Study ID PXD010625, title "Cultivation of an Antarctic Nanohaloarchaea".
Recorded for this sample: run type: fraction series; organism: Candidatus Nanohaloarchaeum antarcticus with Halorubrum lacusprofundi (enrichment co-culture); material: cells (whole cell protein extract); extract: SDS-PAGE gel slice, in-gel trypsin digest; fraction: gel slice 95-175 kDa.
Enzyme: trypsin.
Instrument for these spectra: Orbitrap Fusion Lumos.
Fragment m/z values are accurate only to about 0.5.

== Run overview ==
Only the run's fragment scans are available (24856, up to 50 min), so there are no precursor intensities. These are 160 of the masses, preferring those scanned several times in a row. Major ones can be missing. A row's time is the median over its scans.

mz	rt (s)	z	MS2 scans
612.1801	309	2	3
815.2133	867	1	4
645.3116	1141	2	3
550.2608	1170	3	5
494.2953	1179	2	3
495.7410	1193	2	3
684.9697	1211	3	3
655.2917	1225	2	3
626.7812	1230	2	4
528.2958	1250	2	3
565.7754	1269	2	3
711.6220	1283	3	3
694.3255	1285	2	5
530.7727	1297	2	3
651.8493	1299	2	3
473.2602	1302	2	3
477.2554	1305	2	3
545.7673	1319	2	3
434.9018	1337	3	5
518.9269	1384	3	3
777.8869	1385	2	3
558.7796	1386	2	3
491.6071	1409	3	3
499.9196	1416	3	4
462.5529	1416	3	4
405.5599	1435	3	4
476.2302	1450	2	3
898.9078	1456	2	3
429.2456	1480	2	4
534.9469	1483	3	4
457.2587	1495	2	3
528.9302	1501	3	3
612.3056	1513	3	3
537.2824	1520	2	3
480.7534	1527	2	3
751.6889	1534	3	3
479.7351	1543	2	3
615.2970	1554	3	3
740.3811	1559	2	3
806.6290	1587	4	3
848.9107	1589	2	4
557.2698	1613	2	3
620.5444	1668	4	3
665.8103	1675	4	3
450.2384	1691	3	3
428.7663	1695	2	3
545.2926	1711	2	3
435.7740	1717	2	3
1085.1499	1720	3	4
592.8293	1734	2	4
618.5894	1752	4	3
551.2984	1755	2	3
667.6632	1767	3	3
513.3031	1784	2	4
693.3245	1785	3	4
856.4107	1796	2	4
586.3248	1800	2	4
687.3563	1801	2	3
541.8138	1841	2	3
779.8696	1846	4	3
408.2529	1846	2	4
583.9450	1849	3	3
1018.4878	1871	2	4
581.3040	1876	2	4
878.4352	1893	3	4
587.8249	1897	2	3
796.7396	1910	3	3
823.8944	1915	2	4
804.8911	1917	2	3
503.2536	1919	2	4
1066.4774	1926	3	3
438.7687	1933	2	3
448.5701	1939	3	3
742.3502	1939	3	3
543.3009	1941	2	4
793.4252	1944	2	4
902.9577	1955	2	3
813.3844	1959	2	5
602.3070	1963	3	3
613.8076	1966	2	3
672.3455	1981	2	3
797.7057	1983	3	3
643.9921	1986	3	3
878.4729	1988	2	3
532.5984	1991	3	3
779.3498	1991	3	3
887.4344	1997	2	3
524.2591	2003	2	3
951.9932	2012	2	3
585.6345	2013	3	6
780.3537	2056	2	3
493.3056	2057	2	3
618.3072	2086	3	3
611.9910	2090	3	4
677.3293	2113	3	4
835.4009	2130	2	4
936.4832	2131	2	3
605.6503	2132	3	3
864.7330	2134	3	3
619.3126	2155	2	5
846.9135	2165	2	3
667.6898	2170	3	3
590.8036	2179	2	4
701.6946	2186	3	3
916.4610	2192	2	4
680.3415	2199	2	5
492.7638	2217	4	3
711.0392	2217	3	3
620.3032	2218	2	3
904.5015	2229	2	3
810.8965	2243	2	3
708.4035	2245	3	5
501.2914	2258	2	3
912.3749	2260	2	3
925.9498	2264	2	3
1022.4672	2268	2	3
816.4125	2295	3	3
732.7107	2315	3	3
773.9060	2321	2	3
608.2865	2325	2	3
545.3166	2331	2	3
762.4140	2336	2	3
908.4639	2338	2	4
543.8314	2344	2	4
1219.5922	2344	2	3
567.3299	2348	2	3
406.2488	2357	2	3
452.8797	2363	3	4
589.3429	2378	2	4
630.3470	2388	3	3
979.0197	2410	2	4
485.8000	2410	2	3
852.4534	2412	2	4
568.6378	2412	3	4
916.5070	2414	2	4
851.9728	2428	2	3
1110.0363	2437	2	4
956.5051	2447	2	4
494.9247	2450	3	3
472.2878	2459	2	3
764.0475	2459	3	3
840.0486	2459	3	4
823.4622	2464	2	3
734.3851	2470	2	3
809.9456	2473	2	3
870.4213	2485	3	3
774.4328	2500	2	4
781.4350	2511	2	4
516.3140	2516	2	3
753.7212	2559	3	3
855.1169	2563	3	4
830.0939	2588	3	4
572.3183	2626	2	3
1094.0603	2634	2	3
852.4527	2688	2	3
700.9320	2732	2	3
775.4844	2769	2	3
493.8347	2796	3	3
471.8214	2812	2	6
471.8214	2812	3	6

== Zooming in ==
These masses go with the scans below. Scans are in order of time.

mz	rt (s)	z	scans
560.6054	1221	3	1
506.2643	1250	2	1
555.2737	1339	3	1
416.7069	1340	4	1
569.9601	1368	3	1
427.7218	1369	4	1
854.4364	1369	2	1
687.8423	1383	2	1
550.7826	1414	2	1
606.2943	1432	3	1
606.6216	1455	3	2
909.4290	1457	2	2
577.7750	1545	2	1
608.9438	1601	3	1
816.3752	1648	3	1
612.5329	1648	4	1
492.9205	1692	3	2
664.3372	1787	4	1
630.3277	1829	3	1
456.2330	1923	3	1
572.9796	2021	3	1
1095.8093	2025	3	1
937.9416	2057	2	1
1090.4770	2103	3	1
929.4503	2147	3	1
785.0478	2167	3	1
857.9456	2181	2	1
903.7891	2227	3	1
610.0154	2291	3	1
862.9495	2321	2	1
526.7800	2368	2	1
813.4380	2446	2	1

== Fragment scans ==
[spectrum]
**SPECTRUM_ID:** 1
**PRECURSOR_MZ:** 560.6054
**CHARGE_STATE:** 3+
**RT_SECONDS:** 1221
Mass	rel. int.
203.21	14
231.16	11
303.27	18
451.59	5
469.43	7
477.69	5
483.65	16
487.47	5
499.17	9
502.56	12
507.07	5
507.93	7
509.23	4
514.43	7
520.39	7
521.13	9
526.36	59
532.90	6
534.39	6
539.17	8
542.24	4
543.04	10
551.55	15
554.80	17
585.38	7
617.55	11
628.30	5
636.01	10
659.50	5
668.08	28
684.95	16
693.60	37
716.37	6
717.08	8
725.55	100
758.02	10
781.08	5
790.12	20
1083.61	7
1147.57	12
Peptide: TEDTGM[Oxidation]RVEQVDKR
Match probability: 0.90
Not ruled out: -
Fragment matches: 725.55: y12^2; 668.08: y11^2; 790.12: y13^2; 303.27: y2; 554.80: precursor-H2O^3; 203.21: a2; 502.56: b13^3; 231.16: b2; 617.55: y10^2; 521.13: y13-H2O^3; 499.17: y4-H2O; 716.37: y12-H2O^2; 781.08: y13-H2O^2; 628.30: y5-NH3; 509.23: b9-H2O^2

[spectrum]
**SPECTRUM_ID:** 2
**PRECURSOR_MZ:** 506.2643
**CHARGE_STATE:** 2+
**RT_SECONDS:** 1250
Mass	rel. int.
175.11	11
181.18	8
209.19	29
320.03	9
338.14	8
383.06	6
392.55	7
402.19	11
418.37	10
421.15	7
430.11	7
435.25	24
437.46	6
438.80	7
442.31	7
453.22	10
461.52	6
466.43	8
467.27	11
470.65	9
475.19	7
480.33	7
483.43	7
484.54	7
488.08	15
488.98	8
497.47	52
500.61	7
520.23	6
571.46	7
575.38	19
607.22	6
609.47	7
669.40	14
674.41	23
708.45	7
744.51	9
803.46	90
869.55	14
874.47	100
Peptide: HAEVTAVER
Match probability: 0.99
Not ruled out: -
Fragment matches: 874.47: y8; 803.46: y7; 497.47: precursor-H2O^2; 209.19: b2; 674.41: y6; 575.38: y5; 402.19: y7^2; 175.11: y1; 320.03: b3-H2O; 181.18: a2; 338.14: b3; 708.45: b7; 609.47: b6; 520.23: b5-H2O

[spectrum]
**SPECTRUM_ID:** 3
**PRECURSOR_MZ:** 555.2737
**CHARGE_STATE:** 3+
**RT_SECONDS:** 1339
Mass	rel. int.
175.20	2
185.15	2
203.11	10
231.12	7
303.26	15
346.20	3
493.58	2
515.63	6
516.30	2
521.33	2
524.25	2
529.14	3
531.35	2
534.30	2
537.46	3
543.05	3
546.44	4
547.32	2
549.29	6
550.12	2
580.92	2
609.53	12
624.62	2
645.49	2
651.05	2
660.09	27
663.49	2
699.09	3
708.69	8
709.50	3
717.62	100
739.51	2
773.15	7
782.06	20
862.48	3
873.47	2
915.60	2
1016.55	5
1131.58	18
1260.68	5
Relative to scan 1, the neutral mass is about 16.00 Da lighter. The peaks in common include that scan's b2 and y2. Shifted by that mass, divided by the ion's charge: scan 1's y10^2 to 609.53, y11^2 to 660.09, y12^2 to 717.62, y13^2 to 782.06.
Peptide: TEDTGMRVEQVDKR
Match probability: 0.99
Not ruled out: -
Fragment matches: 717.62: y12^2; 660.09: y11^2; 782.06: y13^2; 303.26: y2; 609.53: y10^2; 203.11: a2; 708.69: y12-H2O^2; 231.12: b2; 515.63: y8^2; 346.20: b3; 645.49: y5; 580.92: y9^2; 175.20: y1

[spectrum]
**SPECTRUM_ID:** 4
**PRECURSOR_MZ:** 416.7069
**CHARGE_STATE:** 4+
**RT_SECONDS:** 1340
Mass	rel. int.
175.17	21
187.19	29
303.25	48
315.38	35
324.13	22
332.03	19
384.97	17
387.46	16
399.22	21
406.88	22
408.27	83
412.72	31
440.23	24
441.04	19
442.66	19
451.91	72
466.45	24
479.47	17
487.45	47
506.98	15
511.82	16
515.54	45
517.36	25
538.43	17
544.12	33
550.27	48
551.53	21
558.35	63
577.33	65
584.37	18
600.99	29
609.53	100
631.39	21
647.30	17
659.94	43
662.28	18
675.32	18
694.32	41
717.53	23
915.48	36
The same neutral mass as scan 3, in a different charge state and at about the same time. The peaks in common include scan 3's y1, y2, y8^2, y10^2, y11^2 and y12^2.
Peptide: TEDTGMRVEQVDKR
Match probability: 0.99
Not ruled out: -
Fragment matches: 609.53: y10^2; 303.25: y2; 515.54: y8^2; 659.94: y11^2; 517.36: y4; 717.53: y12^2; 406.88: y10^3; 175.17: y1

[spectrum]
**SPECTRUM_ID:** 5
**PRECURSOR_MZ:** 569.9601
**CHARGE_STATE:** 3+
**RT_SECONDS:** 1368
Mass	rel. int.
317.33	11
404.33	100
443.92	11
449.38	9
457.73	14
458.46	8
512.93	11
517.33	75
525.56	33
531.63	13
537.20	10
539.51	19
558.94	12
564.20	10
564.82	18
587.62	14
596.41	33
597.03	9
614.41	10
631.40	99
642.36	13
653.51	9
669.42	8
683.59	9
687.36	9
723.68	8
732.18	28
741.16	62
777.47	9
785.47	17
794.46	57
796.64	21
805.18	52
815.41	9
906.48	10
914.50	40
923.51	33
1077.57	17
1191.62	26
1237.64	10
Peptide: VKDKDAQEYNISAAR
Match probability: 0.99
Not ruled out: -
Fragment matches: 404.33: y4; 631.40: y6; 517.33: y5; 741.16: y13^2; 794.46: y7; 805.18: y14^2; 914.50: b8; 923.51: y8; 596.41: b10^2; 732.18: b13^2 or y13-H2O^2; 1191.62: b10; 539.51: b9^2; 1077.57: b9; 785.47: b7; 457.73: b8^2; 317.33: y3; 1237.64: y11; 906.48: y8-NH3; 564.20: precursor-H2O^3; 537.20: y14^3; 614.41: y6-NH3; 683.59: y12^2; 687.36: b12-H2O^2; 777.47: y7-NH3

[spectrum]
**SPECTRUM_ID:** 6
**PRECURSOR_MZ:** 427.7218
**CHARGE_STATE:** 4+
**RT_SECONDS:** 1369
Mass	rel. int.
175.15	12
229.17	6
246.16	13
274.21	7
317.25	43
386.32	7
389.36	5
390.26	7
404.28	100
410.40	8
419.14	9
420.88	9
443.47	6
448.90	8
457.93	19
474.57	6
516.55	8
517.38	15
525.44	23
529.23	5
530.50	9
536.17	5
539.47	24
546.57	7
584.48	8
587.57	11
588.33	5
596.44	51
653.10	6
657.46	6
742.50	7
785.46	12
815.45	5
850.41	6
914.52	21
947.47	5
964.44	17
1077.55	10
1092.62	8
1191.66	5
Same neutral mass as scan 5, in a different charge state and at about the same time. The peaks in common include that scan's b8^2, b9, b9^2, b10, b10^2, y3, y4 and y5.
Peptide: VKDKDAQEYNISAAR
Match probability: 0.99
Not ruled out: -
Fragment matches: 404.28: y4; 596.44: b10^2; 317.25: y3; 539.47: b9^2; 914.52: b8; 457.93: b8^2; 517.38: y5; 246.16: y2; 175.15: y1; 785.46: b7; 587.57: b10-H2O^2; 1077.55: b9; 530.50: b9-H2O^2; 448.90: b8-H2O^2; 386.32: y4-H2O; 229.17: y2-NH3; 657.46: b6; 653.10: b11^2; 1191.66: b10

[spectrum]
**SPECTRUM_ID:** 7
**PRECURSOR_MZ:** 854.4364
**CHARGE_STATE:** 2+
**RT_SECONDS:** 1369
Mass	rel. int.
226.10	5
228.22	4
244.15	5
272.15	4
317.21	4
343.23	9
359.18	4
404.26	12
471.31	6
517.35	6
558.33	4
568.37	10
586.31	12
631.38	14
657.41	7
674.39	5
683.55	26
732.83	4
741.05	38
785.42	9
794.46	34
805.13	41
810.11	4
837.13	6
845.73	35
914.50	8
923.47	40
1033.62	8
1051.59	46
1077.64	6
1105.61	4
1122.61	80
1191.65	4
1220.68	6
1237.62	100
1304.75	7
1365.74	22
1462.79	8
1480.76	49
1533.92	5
Same neutral mass as scan 6, at another charge and at about the same time. The peaks in common include that scan's b6, b7, b8, b9, b10, y3, y4 and y5.
Peptide: VKDKDAQEYNISAAR
Match probability: 0.99
Not ruled out: -
Fragment matches: 1237.62: y11; 1122.61: y10; 1480.76: y13; 1051.59: y9; 805.13: y14^2; 923.47: y8; 741.05: y13^2; 845.73: precursor-H2O^2; 794.46: y7; 683.55: y12^2; 1365.74: y12; 631.38: y6; 404.26: y4; 586.31: b5; 568.37: b5-H2O; 343.23: b3; 785.42: b7; 1462.79: b13; 914.50: b8; 1033.62: y9-H2O; 1304.75: b11; 657.41: b6; 471.31: b4; 1220.68: y11-NH3; 517.35: y5; 1077.64: b9; 674.39: y12-H2O^2; 1533.92: b14; 558.33: a5; 1105.61: y10-NH3; 1191.65: b10; 317.21: y3

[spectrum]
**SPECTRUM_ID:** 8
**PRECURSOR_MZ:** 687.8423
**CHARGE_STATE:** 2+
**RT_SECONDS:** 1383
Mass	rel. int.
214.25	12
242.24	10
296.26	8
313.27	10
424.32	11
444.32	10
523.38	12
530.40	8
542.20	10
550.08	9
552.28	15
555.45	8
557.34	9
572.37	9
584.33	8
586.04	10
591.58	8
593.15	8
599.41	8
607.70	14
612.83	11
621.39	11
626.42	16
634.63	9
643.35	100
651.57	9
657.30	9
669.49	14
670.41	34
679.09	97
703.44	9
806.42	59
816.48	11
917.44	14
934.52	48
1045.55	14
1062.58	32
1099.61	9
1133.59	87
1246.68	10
Peptide: QLAQQYPNEQR
Match probability: 0.99
Not ruled out: -
Fragment matches: 643.35: y5; 679.09: precursor-H2O^2; 1133.59: y9; 806.42: y6; 934.52: y7; 1062.58: y8; 626.42: y5-NH3; 552.28: b5-NH3; 917.44: y7-NH3; 1045.55: y8-NH3; 214.25: a2; 424.32: b4-NH3; 1246.68: y10; 313.27: b3; 242.24: b2; 296.26: b3-NH3

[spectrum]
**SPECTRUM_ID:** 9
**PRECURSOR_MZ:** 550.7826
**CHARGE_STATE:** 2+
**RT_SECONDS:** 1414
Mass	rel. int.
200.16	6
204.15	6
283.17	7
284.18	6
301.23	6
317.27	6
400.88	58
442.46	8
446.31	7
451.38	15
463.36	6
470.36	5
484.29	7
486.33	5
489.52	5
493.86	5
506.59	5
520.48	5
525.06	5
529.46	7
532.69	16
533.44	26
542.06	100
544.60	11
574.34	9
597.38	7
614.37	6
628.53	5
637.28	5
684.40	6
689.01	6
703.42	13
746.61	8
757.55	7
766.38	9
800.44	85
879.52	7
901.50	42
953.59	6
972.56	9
Peptide: QATPEQELGK
Match probability: 0.99
Not ruled out: -
Fragment matches: 542.06: precursor-H2O^2; 800.44: y7; 400.88: y7^2; 901.50: y8; 451.38: y8^2; 703.42: y6; 766.38: b7-H2O; 574.34: y5; 972.56: y9; 283.17: b3-H2O; 879.52: b8-H2O; 446.31: y4; 200.16: b2; 204.15: y2; 317.27: y3; 301.23: b3; 637.28: b6-H2O

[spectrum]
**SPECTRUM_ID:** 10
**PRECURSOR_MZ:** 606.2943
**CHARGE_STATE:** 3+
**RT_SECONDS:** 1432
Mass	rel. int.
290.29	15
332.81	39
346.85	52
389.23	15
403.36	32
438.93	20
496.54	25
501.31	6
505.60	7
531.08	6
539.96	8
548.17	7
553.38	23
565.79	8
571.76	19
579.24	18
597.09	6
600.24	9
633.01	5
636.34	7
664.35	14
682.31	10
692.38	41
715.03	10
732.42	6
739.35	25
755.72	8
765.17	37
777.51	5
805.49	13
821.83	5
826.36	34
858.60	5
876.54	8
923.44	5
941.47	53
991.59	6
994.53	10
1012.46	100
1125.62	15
Peptide: HRNGNIIADSGEGYASR
Match probability: 0.99
Not ruled out: -
Fragment matches: 1012.46: y10; 941.47: y9; 346.85: b6^2; 692.38: b6; 826.36: y8; 403.36: b7^2; 496.54: b9^2; 739.35: y7; 553.38: y5; 438.93: b8^2; 579.24: b5; 1125.62: y11; 290.29: b5^2; 664.35: y6-H2O or a6; 805.49: b7; 682.31: y6; 600.24: precursor-H2O^3; 876.54: b8; 539.96: b10^2; 991.59: b9; 923.44: y9-H2O; 821.83: b16^2; 777.51: a7; 633.01: b12^2

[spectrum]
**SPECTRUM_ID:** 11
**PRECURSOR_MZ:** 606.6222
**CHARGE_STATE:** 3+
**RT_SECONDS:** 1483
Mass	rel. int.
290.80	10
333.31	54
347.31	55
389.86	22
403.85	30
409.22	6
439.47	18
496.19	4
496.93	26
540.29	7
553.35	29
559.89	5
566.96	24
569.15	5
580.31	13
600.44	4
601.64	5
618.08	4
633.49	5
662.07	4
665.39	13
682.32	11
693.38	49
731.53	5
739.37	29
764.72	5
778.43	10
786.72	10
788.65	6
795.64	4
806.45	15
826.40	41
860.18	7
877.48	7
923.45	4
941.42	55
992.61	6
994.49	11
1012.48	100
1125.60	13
Relative to scan 10, this peptide measures about 0.98 Da heavier. Recurring here: scan 10's b12^2, y5, y6, y7, y8, y9, y10 and y11.
Peptide: HRN[Deamidated]GNIIADSGEGYASR
Match probability: 0.85
Not ruled out: HRNGN[Deamidated]IIADSGEGYASR 0.10
Same sequence; the site is what is uncertain.
Fragment matches, assuming the first: 1012.48: y10; 347.31: b6^2; 941.42: y9; 333.31: y3; 693.38: b6; 826.40: y8; 403.85: b7^2; 553.35: y5; 739.37: y7; 496.93: b9^2; 439.47: b8^2; 806.45: b7; 580.31: b5; 665.39: a6 or y6-NH3; 1125.60: y11; 994.49: y10-H2O; 682.32: y6; 778.43: a7; 290.80: b5^2; 877.48: b8; 540.29: b10^2; 992.61: b9; 409.22: b3; 559.89: b11-H2O^2; 633.49: b12^2; 662.07: b13^2; 923.45: y9-H2O; 496.19: y4

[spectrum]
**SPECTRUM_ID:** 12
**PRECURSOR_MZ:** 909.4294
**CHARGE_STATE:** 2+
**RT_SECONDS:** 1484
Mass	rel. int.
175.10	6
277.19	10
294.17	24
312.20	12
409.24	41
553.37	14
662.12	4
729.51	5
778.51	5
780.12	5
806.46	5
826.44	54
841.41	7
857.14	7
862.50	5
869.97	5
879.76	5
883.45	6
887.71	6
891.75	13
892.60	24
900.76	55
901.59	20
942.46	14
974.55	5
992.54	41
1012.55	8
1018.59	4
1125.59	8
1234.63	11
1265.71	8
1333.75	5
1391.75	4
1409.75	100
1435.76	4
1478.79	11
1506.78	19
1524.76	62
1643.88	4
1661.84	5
The same neutral mass as scan 11, at another charge and at about the same time. Shared peaks include that scan's b3, b7, b9, b13^2, y5, y8, y10 and y11.
Peptide: HRN[Deamidated]GNIIADSGEGYASR
Match probability: 0.98
Not ruled out: -
Fragment matches: 1409.75: y14; 1524.76: y15; 900.76: precursor-H2O^2; 826.44: y8; 409.24: b3; 992.54: b9; 294.17: b2; 1506.78: y15-H2O; 553.37: y5; 277.19: b2-NH3; 1012.55: y10; 1125.59: y11; 1265.71: b12; 175.10: y1; 974.55: b9-H2O; 806.46: b7; 778.51: a7; 1643.88: b16; 1391.75: y14-H2O; 662.12: b13^2

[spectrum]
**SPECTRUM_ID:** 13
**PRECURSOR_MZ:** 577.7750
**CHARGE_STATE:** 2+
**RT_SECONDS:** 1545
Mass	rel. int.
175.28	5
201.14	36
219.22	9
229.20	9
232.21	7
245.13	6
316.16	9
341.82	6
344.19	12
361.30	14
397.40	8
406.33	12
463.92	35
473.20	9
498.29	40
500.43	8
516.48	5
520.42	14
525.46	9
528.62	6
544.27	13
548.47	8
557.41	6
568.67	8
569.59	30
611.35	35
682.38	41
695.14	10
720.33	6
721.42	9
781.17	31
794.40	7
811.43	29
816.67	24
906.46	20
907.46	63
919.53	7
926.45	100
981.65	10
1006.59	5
Peptide: DIDEALHEGR
Match probability: 0.99
Not ruled out: -
Fragment matches: 926.45: y8; 682.38: y6; 498.29: y4; 201.14: a2; 611.35: y5; 463.92: y8^2; 811.43: y7; 906.46: b8-NH3; 361.30: y3; 520.42: y9^2; 544.27: b5; 406.33: y7^2; 344.19: b3; 473.20: b4; 229.20: b2; 316.16: a3; 568.67: precursor-H2O^2; 397.40: y7-H2O^2; 232.21: y2; 341.82: y6^2; 175.28: y1

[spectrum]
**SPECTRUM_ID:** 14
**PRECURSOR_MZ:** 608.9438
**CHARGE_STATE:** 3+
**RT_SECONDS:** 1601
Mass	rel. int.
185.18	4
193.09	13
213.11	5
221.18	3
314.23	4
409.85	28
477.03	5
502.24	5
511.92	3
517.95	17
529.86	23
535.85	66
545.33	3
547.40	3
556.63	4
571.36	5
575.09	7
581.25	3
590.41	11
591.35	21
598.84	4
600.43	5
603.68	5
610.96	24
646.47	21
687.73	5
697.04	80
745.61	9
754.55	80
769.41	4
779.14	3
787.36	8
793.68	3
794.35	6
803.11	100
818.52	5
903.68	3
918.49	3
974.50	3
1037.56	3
Peptide: GYPDTAADTDMRENLR
Match probability: 0.99
Not ruled out: -
Fragment matches: 803.11: y14^2; 697.04: y12^2; 754.55: y13^2; 535.85: y14^3; 409.85: y6^2; 610.96: y10^2; 646.47: y11^2; 517.95: y8^2; 193.09: a2; 590.41: y15^3; 745.61: y13-H2O^2; 818.52: y6; 769.41: b14^2; 221.18: b2

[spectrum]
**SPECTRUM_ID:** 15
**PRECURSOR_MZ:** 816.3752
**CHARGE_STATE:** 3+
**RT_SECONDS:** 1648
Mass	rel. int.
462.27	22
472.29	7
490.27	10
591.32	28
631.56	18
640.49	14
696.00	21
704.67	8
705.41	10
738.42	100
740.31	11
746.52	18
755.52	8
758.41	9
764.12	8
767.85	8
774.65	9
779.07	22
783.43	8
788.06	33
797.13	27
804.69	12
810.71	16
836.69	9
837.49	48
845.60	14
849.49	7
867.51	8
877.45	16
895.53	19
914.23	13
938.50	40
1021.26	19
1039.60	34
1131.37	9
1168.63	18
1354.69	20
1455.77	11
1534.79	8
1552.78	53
Peptide: EGGYTIHHPTGEETTVFEASER
Match probability: 0.99
Not ruled out: -
Fragment matches: 738.42: y6; 1552.78: y14; 837.49: y7; 938.50: y8; 1039.60: y9; 591.32: y5; 797.13: b15-H2O^2; 462.27: y4; 696.00: b13-H2O^2; 1354.69: y12; 895.53: b8; 1021.26: y18^2; 631.56: b12-H2O^2; 746.52: b14-H2O^2; 1168.63: y10; 877.45: b8-H2O; 810.71: precursor-H2O^3; 640.49: b12^2 or y11-H2O^2; 845.60: y15^2; 914.23: y16^2; 740.31: b7-H2O; 1455.77: y13; 490.27: b5-H2O; 758.41: b7; 836.69: y15-H2O^2; 1131.37: y20^2; 1534.79: y14-H2O; 867.51: a8; 755.52: b14^2

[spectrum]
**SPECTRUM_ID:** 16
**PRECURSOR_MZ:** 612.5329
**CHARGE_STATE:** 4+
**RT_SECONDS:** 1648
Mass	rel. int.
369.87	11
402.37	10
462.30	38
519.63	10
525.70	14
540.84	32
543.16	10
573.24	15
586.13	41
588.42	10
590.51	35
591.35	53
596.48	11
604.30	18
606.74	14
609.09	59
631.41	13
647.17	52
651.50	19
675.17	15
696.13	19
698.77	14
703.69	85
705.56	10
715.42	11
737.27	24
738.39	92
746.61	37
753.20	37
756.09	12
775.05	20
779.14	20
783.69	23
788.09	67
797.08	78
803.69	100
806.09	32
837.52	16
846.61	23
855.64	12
The same neutral mass as scan 15, at another charge and at about the same time. Recurring here: that scan's y4, y5, y6 and y7.
Peptide: EGGYTIHHPTGEETTVFEASER
Match probability: 0.90
Not ruled out: -
Fragment matches: 738.39: y6; 591.35: y5; 462.30: y4; 806.09: b15^2; 846.61: b16-H2O^2; 837.52: y7; 573.24: y5-H2O; 631.41: b12-H2O^2; 855.64: b16^2; 369.87: y6^2

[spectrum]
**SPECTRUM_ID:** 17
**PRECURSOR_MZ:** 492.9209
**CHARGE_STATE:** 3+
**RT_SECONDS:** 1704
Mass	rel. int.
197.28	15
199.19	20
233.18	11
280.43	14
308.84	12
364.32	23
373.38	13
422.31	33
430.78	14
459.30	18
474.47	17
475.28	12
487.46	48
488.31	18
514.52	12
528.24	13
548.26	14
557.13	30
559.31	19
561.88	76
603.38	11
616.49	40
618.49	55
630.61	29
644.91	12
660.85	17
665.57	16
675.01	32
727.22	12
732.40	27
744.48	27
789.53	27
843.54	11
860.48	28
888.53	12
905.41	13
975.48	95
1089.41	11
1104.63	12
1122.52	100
Peptide: KLIFDDEGHGFAK
Match probability: 0.99
Not ruled out: -
Fragment matches: 1122.52: y10; 975.48: y9; 561.88: y10^2; 618.49: y11^2; 616.49: y6; 422.31: y4; 675.01: y12^2; 557.13: b10^2; 630.61: b11^2; 860.48: y8; 732.40: b6; 364.32: y7-H2O^2; 559.31: y5; 430.78: y8^2; 280.43: y5^2; 528.24: b9^2; 373.38: y7^2; 308.84: y6^2

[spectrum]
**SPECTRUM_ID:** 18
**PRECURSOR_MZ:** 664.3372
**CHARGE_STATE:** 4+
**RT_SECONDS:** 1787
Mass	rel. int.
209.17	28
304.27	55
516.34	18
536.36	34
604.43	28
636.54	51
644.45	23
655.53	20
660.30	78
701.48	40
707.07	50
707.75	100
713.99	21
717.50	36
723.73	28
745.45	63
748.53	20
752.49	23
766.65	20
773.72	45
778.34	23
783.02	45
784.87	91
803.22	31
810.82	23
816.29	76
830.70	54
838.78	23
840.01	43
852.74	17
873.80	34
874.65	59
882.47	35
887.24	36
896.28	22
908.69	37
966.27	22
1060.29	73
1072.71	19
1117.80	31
Peptide: HAVLDPDATIRDNIQIHTQPDER
Match probability: 0.99
Not ruled out: -
Fragment matches: 660.30: precursor-H2O^4; 816.29: y21^3; 1060.29: y18^2; 745.45: y6; 304.27: y2; 830.70: b15^2; 636.54: y16^3; 840.01: y22^3; 887.24: b16^2; 882.47: y7; 536.36: b5; 1117.80: y19^2; 209.17: b2; 644.45: y5; 713.99: b19^3; 766.65: b14^2; 748.53: b7; 516.34: y4

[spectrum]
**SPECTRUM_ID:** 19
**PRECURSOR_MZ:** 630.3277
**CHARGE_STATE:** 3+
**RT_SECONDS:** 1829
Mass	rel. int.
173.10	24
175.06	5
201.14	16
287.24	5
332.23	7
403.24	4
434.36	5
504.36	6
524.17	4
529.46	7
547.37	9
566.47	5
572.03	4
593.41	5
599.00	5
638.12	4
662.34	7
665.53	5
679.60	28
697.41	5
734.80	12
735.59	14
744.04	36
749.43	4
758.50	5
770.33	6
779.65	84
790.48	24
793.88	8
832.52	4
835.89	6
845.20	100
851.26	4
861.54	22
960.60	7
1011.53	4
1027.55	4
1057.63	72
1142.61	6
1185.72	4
Peptide: SLMAEGDKPVAGADLSSLK
Match probability: 0.99
Not ruled out: -
Fragment matches: 845.20: y17^2; 779.65: y16^2; 1057.63: y11; 744.04: y15^2; 679.60: y14^2; 173.10: a2; 790.48: y8; 861.54: y9; 201.14: b2; 735.59: y15-NH3^2; 734.80: y15-H2O^2; 547.37: y5; 662.34: y6; 960.60: y10; 332.23: b3; 504.36: a5; 593.41: y12^2; 434.36: y4; 1011.53: b10-NH3; 1185.72: y12; 832.52: b8; 403.24: b4

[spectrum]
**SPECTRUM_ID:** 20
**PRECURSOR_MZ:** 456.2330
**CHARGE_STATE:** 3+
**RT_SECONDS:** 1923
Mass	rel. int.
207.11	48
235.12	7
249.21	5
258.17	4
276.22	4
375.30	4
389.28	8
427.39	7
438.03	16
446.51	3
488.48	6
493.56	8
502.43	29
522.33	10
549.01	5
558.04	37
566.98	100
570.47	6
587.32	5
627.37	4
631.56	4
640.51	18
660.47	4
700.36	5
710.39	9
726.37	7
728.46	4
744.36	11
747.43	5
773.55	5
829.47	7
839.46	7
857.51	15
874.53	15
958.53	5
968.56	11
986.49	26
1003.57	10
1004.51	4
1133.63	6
Peptide: SFEETIRDLEK
Match probability: 0.99
Not ruled out: -
Fragment matches: 566.98: y9^2; 207.11: a2; 558.04: y9-H2O^2; 502.43: y8^2; 986.49: y8-NH3; 640.51: y10^2; 438.03: y7^2; 857.51: y7-NH3; 874.53: y7; 1003.57: y8; 389.28: y3; 235.12: b2; 773.55: y6; 1004.51: y8+i; 258.17: y2-H2O; 276.22: y2; 660.47: y5

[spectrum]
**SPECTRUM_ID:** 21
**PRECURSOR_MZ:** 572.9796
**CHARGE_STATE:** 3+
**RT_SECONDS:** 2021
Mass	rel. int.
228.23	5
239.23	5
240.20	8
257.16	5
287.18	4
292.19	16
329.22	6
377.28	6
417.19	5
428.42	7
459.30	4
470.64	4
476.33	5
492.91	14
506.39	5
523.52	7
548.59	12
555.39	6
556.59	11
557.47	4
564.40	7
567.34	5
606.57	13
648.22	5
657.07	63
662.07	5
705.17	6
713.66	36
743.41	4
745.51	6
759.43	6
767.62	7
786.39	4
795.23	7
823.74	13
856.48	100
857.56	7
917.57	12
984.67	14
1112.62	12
Peptide: AGYLTVQKPWPGMLR
Match probability: 0.99
Not ruled out: -
Fragment matches: 856.48: y7; 657.07: y11^2; 713.66: y12^2; 292.19: b3; 984.67: y8; 492.91: y8^2; 606.57: y10^2; 823.74: y14^2; 1112.62: y9; 556.59: y9^2; 795.23: y13^2; 857.56: y7+i; 555.39: y5-H2O; 377.28: a4; 759.43: y6; 476.33: y4; 506.39: b5; 459.30: y4-NH3; 287.18: y5^2

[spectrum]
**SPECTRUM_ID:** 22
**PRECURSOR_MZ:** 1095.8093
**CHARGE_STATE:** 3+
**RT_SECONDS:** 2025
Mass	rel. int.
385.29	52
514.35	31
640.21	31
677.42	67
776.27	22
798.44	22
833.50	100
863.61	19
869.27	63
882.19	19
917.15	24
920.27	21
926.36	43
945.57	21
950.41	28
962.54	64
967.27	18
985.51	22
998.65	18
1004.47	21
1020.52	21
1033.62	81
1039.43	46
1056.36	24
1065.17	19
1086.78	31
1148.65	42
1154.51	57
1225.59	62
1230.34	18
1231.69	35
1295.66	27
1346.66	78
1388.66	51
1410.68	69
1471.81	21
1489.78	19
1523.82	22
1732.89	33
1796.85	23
Peptide: SAHDGGDTGAGLDAYTGDTIDM[Oxidation]DAEGVYEPLR
Match probability: 0.99
Not ruled out: -
Fragment matches: 833.50: y7; 1033.62: y9; 1410.68: y12; 677.42: y5; 962.54: y8; 869.27: b10; 1225.59: b14; 1154.51: b13; 385.29: y3; 1388.66: b15; 1039.43: b12; 926.36: b11; 1148.65: y10; 514.35: y4; 640.21: b7; 1295.66: y11; 1796.85: y16; 1523.82: y13; 798.44: b9; 945.57: y8-NH3; 1489.78: b16; 882.19: b19^2

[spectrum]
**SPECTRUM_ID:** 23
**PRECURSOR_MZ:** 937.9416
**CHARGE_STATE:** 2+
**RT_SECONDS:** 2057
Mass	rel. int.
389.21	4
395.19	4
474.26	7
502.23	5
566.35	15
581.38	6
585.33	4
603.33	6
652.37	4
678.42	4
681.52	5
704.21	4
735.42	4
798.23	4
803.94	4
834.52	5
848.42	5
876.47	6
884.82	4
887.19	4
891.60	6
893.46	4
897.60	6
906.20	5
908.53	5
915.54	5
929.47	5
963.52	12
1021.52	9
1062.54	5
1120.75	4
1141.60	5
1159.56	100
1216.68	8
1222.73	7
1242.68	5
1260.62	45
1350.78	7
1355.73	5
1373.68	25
Peptide: SDEGLLTPVSEEEWQR
Match probability: 0.90
Not ruled out: -
Fragment matches: 1159.56: y9; 1260.62: y10; 1373.68: y11; 963.52: y7; 474.26: a5; 876.47: y6; 1355.73: y11-H2O; 502.23: b5; 1242.68: y10-H2O; 1141.60: y9-H2O; 1062.54: y8; 389.21: b4

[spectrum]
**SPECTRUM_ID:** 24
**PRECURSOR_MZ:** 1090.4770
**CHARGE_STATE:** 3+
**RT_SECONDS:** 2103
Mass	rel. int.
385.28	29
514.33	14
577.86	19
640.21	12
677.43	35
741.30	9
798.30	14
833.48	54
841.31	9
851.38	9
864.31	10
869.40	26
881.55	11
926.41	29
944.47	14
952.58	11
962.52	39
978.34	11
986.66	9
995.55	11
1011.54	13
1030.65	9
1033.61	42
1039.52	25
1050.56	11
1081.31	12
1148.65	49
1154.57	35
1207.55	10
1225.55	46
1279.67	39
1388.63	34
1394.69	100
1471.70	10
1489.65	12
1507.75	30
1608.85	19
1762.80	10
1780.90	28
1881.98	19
Compared with scan 22, the neutral mass is about 16.00 Da lighter. Recurring here: that scan's b16, y3, y4, y5, y7, y8, y9 and y10. Moved by the same mass: scan 22's y11 to 1279.67, y12 to 1394.69, y13 to 1507.75, y16 to 1780.90.
Peptide: SAHDGGDTGAGLDAYTGDTIDMDAEGVYEPLR
Match probability: 0.99
Not ruled out: -
Fragment matches: 1394.69: y12; 833.48: y7; 1148.65: y10; 1225.55: b14; 1033.61: y9; 962.52: y8; 1279.67: y11; 1154.57: b13 or b24^2; 677.43: y5; 1388.63: b15; 1507.75: y13; 926.41: b11; 385.28: y3; 1780.90: y16; 869.40: b10; 1039.52: b12; 1881.98: y17; 1608.85: y14; 577.86: b13^2; 798.30: b9; 514.33: y4; 944.47: y8-H2O; 1011.54: a12; 640.21: b7; 1489.65: b16; 1762.80: b19; 1471.70: b16-H2O; 1207.55: b14-H2O; 841.31: a10; 851.38: b10-H2O; 741.30: b8

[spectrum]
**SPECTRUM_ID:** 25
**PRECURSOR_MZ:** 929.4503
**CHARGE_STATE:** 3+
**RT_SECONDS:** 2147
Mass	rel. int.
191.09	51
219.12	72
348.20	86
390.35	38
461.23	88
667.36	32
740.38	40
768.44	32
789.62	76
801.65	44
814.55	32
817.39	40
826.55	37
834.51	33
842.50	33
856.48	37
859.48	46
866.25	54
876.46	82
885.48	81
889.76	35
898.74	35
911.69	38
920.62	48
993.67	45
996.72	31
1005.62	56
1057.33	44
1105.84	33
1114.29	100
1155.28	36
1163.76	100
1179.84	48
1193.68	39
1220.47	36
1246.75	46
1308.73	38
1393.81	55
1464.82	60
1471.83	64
Peptide: AFEIVNNDNPAHAFLQESNTVAD[Methyl]QK
Match probability: 0.60
Not ruled out: something unlisted 0.40
Fragment matches: 1163.76: y21^2; 1114.29: y20^2; 461.23: b4; 348.20: b3; 876.46: y8; 885.48: y16^2; 789.62: y7; 219.12: b2; 1464.82: y13; 1005.62: y9; 1393.81: y12 or b13; 191.09: a2; 1246.75: y11; 801.65: y14^2; 1057.33: y19^2; 1220.47: y22^2; 667.36: y18^3

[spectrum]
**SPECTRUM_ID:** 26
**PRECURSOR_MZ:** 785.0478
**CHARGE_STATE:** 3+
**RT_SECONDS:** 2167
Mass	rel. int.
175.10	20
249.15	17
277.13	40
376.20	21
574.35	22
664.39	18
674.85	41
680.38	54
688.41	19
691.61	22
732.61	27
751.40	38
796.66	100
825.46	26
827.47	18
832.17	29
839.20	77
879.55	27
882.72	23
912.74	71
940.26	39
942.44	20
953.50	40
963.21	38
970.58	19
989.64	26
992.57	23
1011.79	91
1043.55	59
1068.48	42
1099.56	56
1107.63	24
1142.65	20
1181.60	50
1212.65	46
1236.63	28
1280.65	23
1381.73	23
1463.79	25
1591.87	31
Peptide: AMEPTFGGVNLEDIKAPEC[Carbamidomethyl]FK
Match probability: 0.99
Not ruled out: -
Fragment matches: 1011.79: y18^2; 839.20: y15^2; 912.74: y16^2; 1099.56: b11-H2O; 680.38: y5; 674.85: y18^3; 963.21: y17^2; 751.40: y6; 1236.63: y10; 879.55: y7; 732.61: y12^2; 1463.79: y12; 1107.63: y9; 992.57: y8; 376.20: y6^2; 175.10: a2

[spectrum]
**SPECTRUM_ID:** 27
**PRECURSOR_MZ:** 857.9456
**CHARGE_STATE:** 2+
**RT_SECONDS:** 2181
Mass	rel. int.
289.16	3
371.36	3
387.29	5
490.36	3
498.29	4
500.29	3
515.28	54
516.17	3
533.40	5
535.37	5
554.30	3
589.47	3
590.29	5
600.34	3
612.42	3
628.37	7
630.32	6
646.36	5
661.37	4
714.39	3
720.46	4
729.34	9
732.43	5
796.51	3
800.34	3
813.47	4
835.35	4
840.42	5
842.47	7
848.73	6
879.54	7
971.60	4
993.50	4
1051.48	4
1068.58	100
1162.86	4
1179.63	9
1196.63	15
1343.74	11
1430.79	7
Peptide: LGLSFQPEIVDPENR picked at isotope +1
Match probability: 0.99
Not ruled out: -
Fragment matches: 1068.58: y9; 515.28: y4; 1196.63: y10; 1343.74: y11; 729.34: y6; 1179.63: y10-NH3; 1430.79: y12; 628.37: b6-H2O; 842.47: y7; 630.32: y5; 646.36: b6; 1051.48: y9-NH3; 971.60: y8; 498.29: y4-NH3; 490.36: a5; 500.29: b5-H2O; 371.36: b4; 289.16: y2; 516.17: y4+i; 612.42: y5-H2O

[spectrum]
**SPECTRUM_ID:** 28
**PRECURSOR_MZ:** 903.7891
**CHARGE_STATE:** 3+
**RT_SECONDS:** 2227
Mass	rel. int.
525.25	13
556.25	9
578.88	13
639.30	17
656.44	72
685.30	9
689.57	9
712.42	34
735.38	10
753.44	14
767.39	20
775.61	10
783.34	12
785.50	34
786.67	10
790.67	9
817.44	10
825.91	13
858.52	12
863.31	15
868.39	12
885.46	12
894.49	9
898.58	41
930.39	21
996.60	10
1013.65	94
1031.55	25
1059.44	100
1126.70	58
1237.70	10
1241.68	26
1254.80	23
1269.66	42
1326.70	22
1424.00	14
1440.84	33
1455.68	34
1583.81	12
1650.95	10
Peptide: YGRFDQYEPIGEQIDLEPALISR
Match probability: 0.99
Not ruled out: -
Fragment matches: 1059.44: b8; 1013.65: y9; 656.44: y6; 1126.70: y10; 1269.66: b10; 898.58: y8; 785.50: y7; 1455.68: b12; 1440.84: y13; 1241.68: a10; 1031.55: a8; 1254.80: y11; 1326.70: b11; 930.39: b7; 767.39: b6; 639.30: b5; 578.88: b9^2; 825.91: y15^2; 783.34: b13-H2O^2; 1583.81: b13; 786.67: y7+i; 1237.70: y11-NH3; 996.60: y9-NH3; 1650.95: y15

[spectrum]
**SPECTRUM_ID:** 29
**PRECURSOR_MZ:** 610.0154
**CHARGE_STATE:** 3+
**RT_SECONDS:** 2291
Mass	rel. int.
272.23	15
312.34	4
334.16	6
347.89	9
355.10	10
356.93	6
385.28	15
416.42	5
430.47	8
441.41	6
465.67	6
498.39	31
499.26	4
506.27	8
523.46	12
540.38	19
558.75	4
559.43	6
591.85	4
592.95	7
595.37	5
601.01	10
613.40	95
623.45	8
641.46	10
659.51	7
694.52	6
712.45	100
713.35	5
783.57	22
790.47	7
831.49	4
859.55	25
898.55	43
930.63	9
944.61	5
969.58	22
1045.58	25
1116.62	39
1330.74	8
Peptide: KQLAVTAFADAVDIVPR[Methyl]
Match probability: 0.45
Not ruled out: KQLAVTAFADAVD[Methyl]IVPR 0.20; something unlisted 0.35
Same sequence; the site is what is uncertain.
Fragment matches, assuming the first: 712.45: y6 or b7; 613.40: y5; 898.55: y8; 1116.62: y10 or b11; 498.39: y4; 859.55: b8; 1045.58: b10; 969.58: y9; 783.57: y7; 540.38: b5; 385.28: y3; 523.46: b10^2; 641.46: b6; 930.63: b9; 347.89: b7-H2O^2 or y6-H2O^2; 623.45: b6-H2O; 430.47: b8^2; 1330.74: b13; 465.67: b9^2; 441.41: b4; 595.37: y5-H2O; 499.26: y4+i

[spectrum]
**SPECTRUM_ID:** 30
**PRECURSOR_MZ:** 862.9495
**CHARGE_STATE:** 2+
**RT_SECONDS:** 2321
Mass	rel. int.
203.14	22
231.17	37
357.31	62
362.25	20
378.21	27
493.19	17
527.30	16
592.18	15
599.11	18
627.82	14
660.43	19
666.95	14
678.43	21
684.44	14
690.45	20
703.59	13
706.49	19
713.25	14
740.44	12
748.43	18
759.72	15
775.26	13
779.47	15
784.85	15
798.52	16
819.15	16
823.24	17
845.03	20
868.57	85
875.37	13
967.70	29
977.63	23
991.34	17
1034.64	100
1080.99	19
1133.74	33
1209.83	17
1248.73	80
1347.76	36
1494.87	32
Peptide: VMFVDVGGTEYGIPIK
Match probability: 0.99
Not ruled out: -
Fragment matches: 1034.64: y10; 1248.73: y12; 357.31: y3; 231.17: b2; 1347.76: y13; 1133.74: y11; 1494.87: y14; 378.21: b3; 977.63: y9; 203.14: a2; 690.45: y6; 748.43: b7; 527.30: y5

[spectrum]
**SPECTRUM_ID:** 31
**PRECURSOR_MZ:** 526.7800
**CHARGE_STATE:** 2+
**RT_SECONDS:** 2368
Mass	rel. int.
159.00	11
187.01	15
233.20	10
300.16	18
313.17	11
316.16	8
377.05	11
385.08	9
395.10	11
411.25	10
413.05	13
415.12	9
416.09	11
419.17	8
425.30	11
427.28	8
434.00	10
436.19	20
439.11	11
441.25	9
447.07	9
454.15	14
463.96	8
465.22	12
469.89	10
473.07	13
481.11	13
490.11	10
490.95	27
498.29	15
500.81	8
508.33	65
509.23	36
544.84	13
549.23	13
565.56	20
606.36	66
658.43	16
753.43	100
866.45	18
Peptide: DALFGLFNR
Match probability: 0.99
Not ruled out: -
Fragment matches: 753.43: y6; 606.36: y5; 436.19: y3; 866.45: y7; 300.16: b3; 187.01: b2; 549.23: y4; 159.00: a2; 434.00: y7^2; 447.07: b4; 419.17: y3-NH3 or a4

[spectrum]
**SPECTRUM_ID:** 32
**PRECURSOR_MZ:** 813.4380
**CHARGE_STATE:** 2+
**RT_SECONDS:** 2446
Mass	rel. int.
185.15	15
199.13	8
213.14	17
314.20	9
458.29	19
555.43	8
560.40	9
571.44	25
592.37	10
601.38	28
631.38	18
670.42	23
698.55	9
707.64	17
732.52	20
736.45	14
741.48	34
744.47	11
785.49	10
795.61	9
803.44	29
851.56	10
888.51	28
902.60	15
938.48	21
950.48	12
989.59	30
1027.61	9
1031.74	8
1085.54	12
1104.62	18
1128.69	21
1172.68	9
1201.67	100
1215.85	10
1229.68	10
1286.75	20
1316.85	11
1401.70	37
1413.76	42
Peptide: LVPDPDTFAVLPWR
Match probability: 0.99
Not ruled out: -
Fragment matches: 1201.67: y10; 1413.76: y12; 741.48: y6; 989.59: y8; 601.38: y10^2; 888.51: y7; 571.44: y4; 670.42: y5; 938.48: b9-H2O; 458.29: y3; 1104.62: y9; 707.64: y12^2; 213.14: b2; 185.15: a2; 1316.85: y11; 592.37: y10-H2O^2; 698.55: y12-H2O^2; 1027.61: a10

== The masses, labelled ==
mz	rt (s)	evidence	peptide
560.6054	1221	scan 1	TEDTGM[Oxidation]RVEQVDKR
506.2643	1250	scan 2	HAEVTAVER
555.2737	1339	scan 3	TEDTGMRVEQVDKR
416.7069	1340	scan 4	TEDTGMRVEQVDKR
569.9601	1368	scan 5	VKDKDAQEYNISAAR
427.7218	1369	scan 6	VKDKDAQEYNISAAR
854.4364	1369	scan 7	VKDKDAQEYNISAAR
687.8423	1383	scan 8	QLAQQYPNEQR
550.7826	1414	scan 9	QATPEQELGK
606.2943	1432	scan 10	HRNGNIIADSGEGYASR
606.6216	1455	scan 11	HRN[Deamidated]GNIIADSGEGYASR (site uncertain)
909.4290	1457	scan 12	HRN[Deamidated]GNIIADSGEGYASR
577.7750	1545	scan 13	DIDEALHEGR
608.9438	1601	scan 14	GYPDTAADTDMRENLR
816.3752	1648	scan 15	EGGYTIHHPTGEETTVFEASER
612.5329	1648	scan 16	EGGYTIHHPTGEETTVFEASER
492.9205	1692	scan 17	KLIFDDEGHGFAK
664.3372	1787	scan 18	HAVLDPDATIRDNIQIHTQPDER
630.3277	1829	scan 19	SLMAEGDKPVAGADLSSLK
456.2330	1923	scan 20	SFEETIRDLEK
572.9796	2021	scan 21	AGYLTVQKPWPGMLR
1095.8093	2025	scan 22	SAHDGGDTGAGLDAYTGDTIDM[Oxidation]DAEGVYEPLR
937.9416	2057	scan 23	SDEGLLTPVSEEEWQR
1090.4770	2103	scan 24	SAHDGGDTGAGLDAYTGDTIDMDAEGVYEPLR
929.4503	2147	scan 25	AFEIVNNDNPAHAFLQESNTVAD[Methyl]QK (uncertain)
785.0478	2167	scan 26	AMEPTFGGVNLEDIKAPEC[Carbamidomethyl]FK
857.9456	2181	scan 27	LGLSFQPEIVDPENR picked at isotope +1
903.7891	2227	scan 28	YGRFDQYEPIGEQIDLEPALISR
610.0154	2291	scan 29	KQLAVTAFADAVDIVPR[Methyl] (only a guess)
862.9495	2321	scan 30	VMFVDVGGTEYGIPIK
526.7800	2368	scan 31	DALFGLFNR
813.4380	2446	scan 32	LVPDPDTFAVLPWR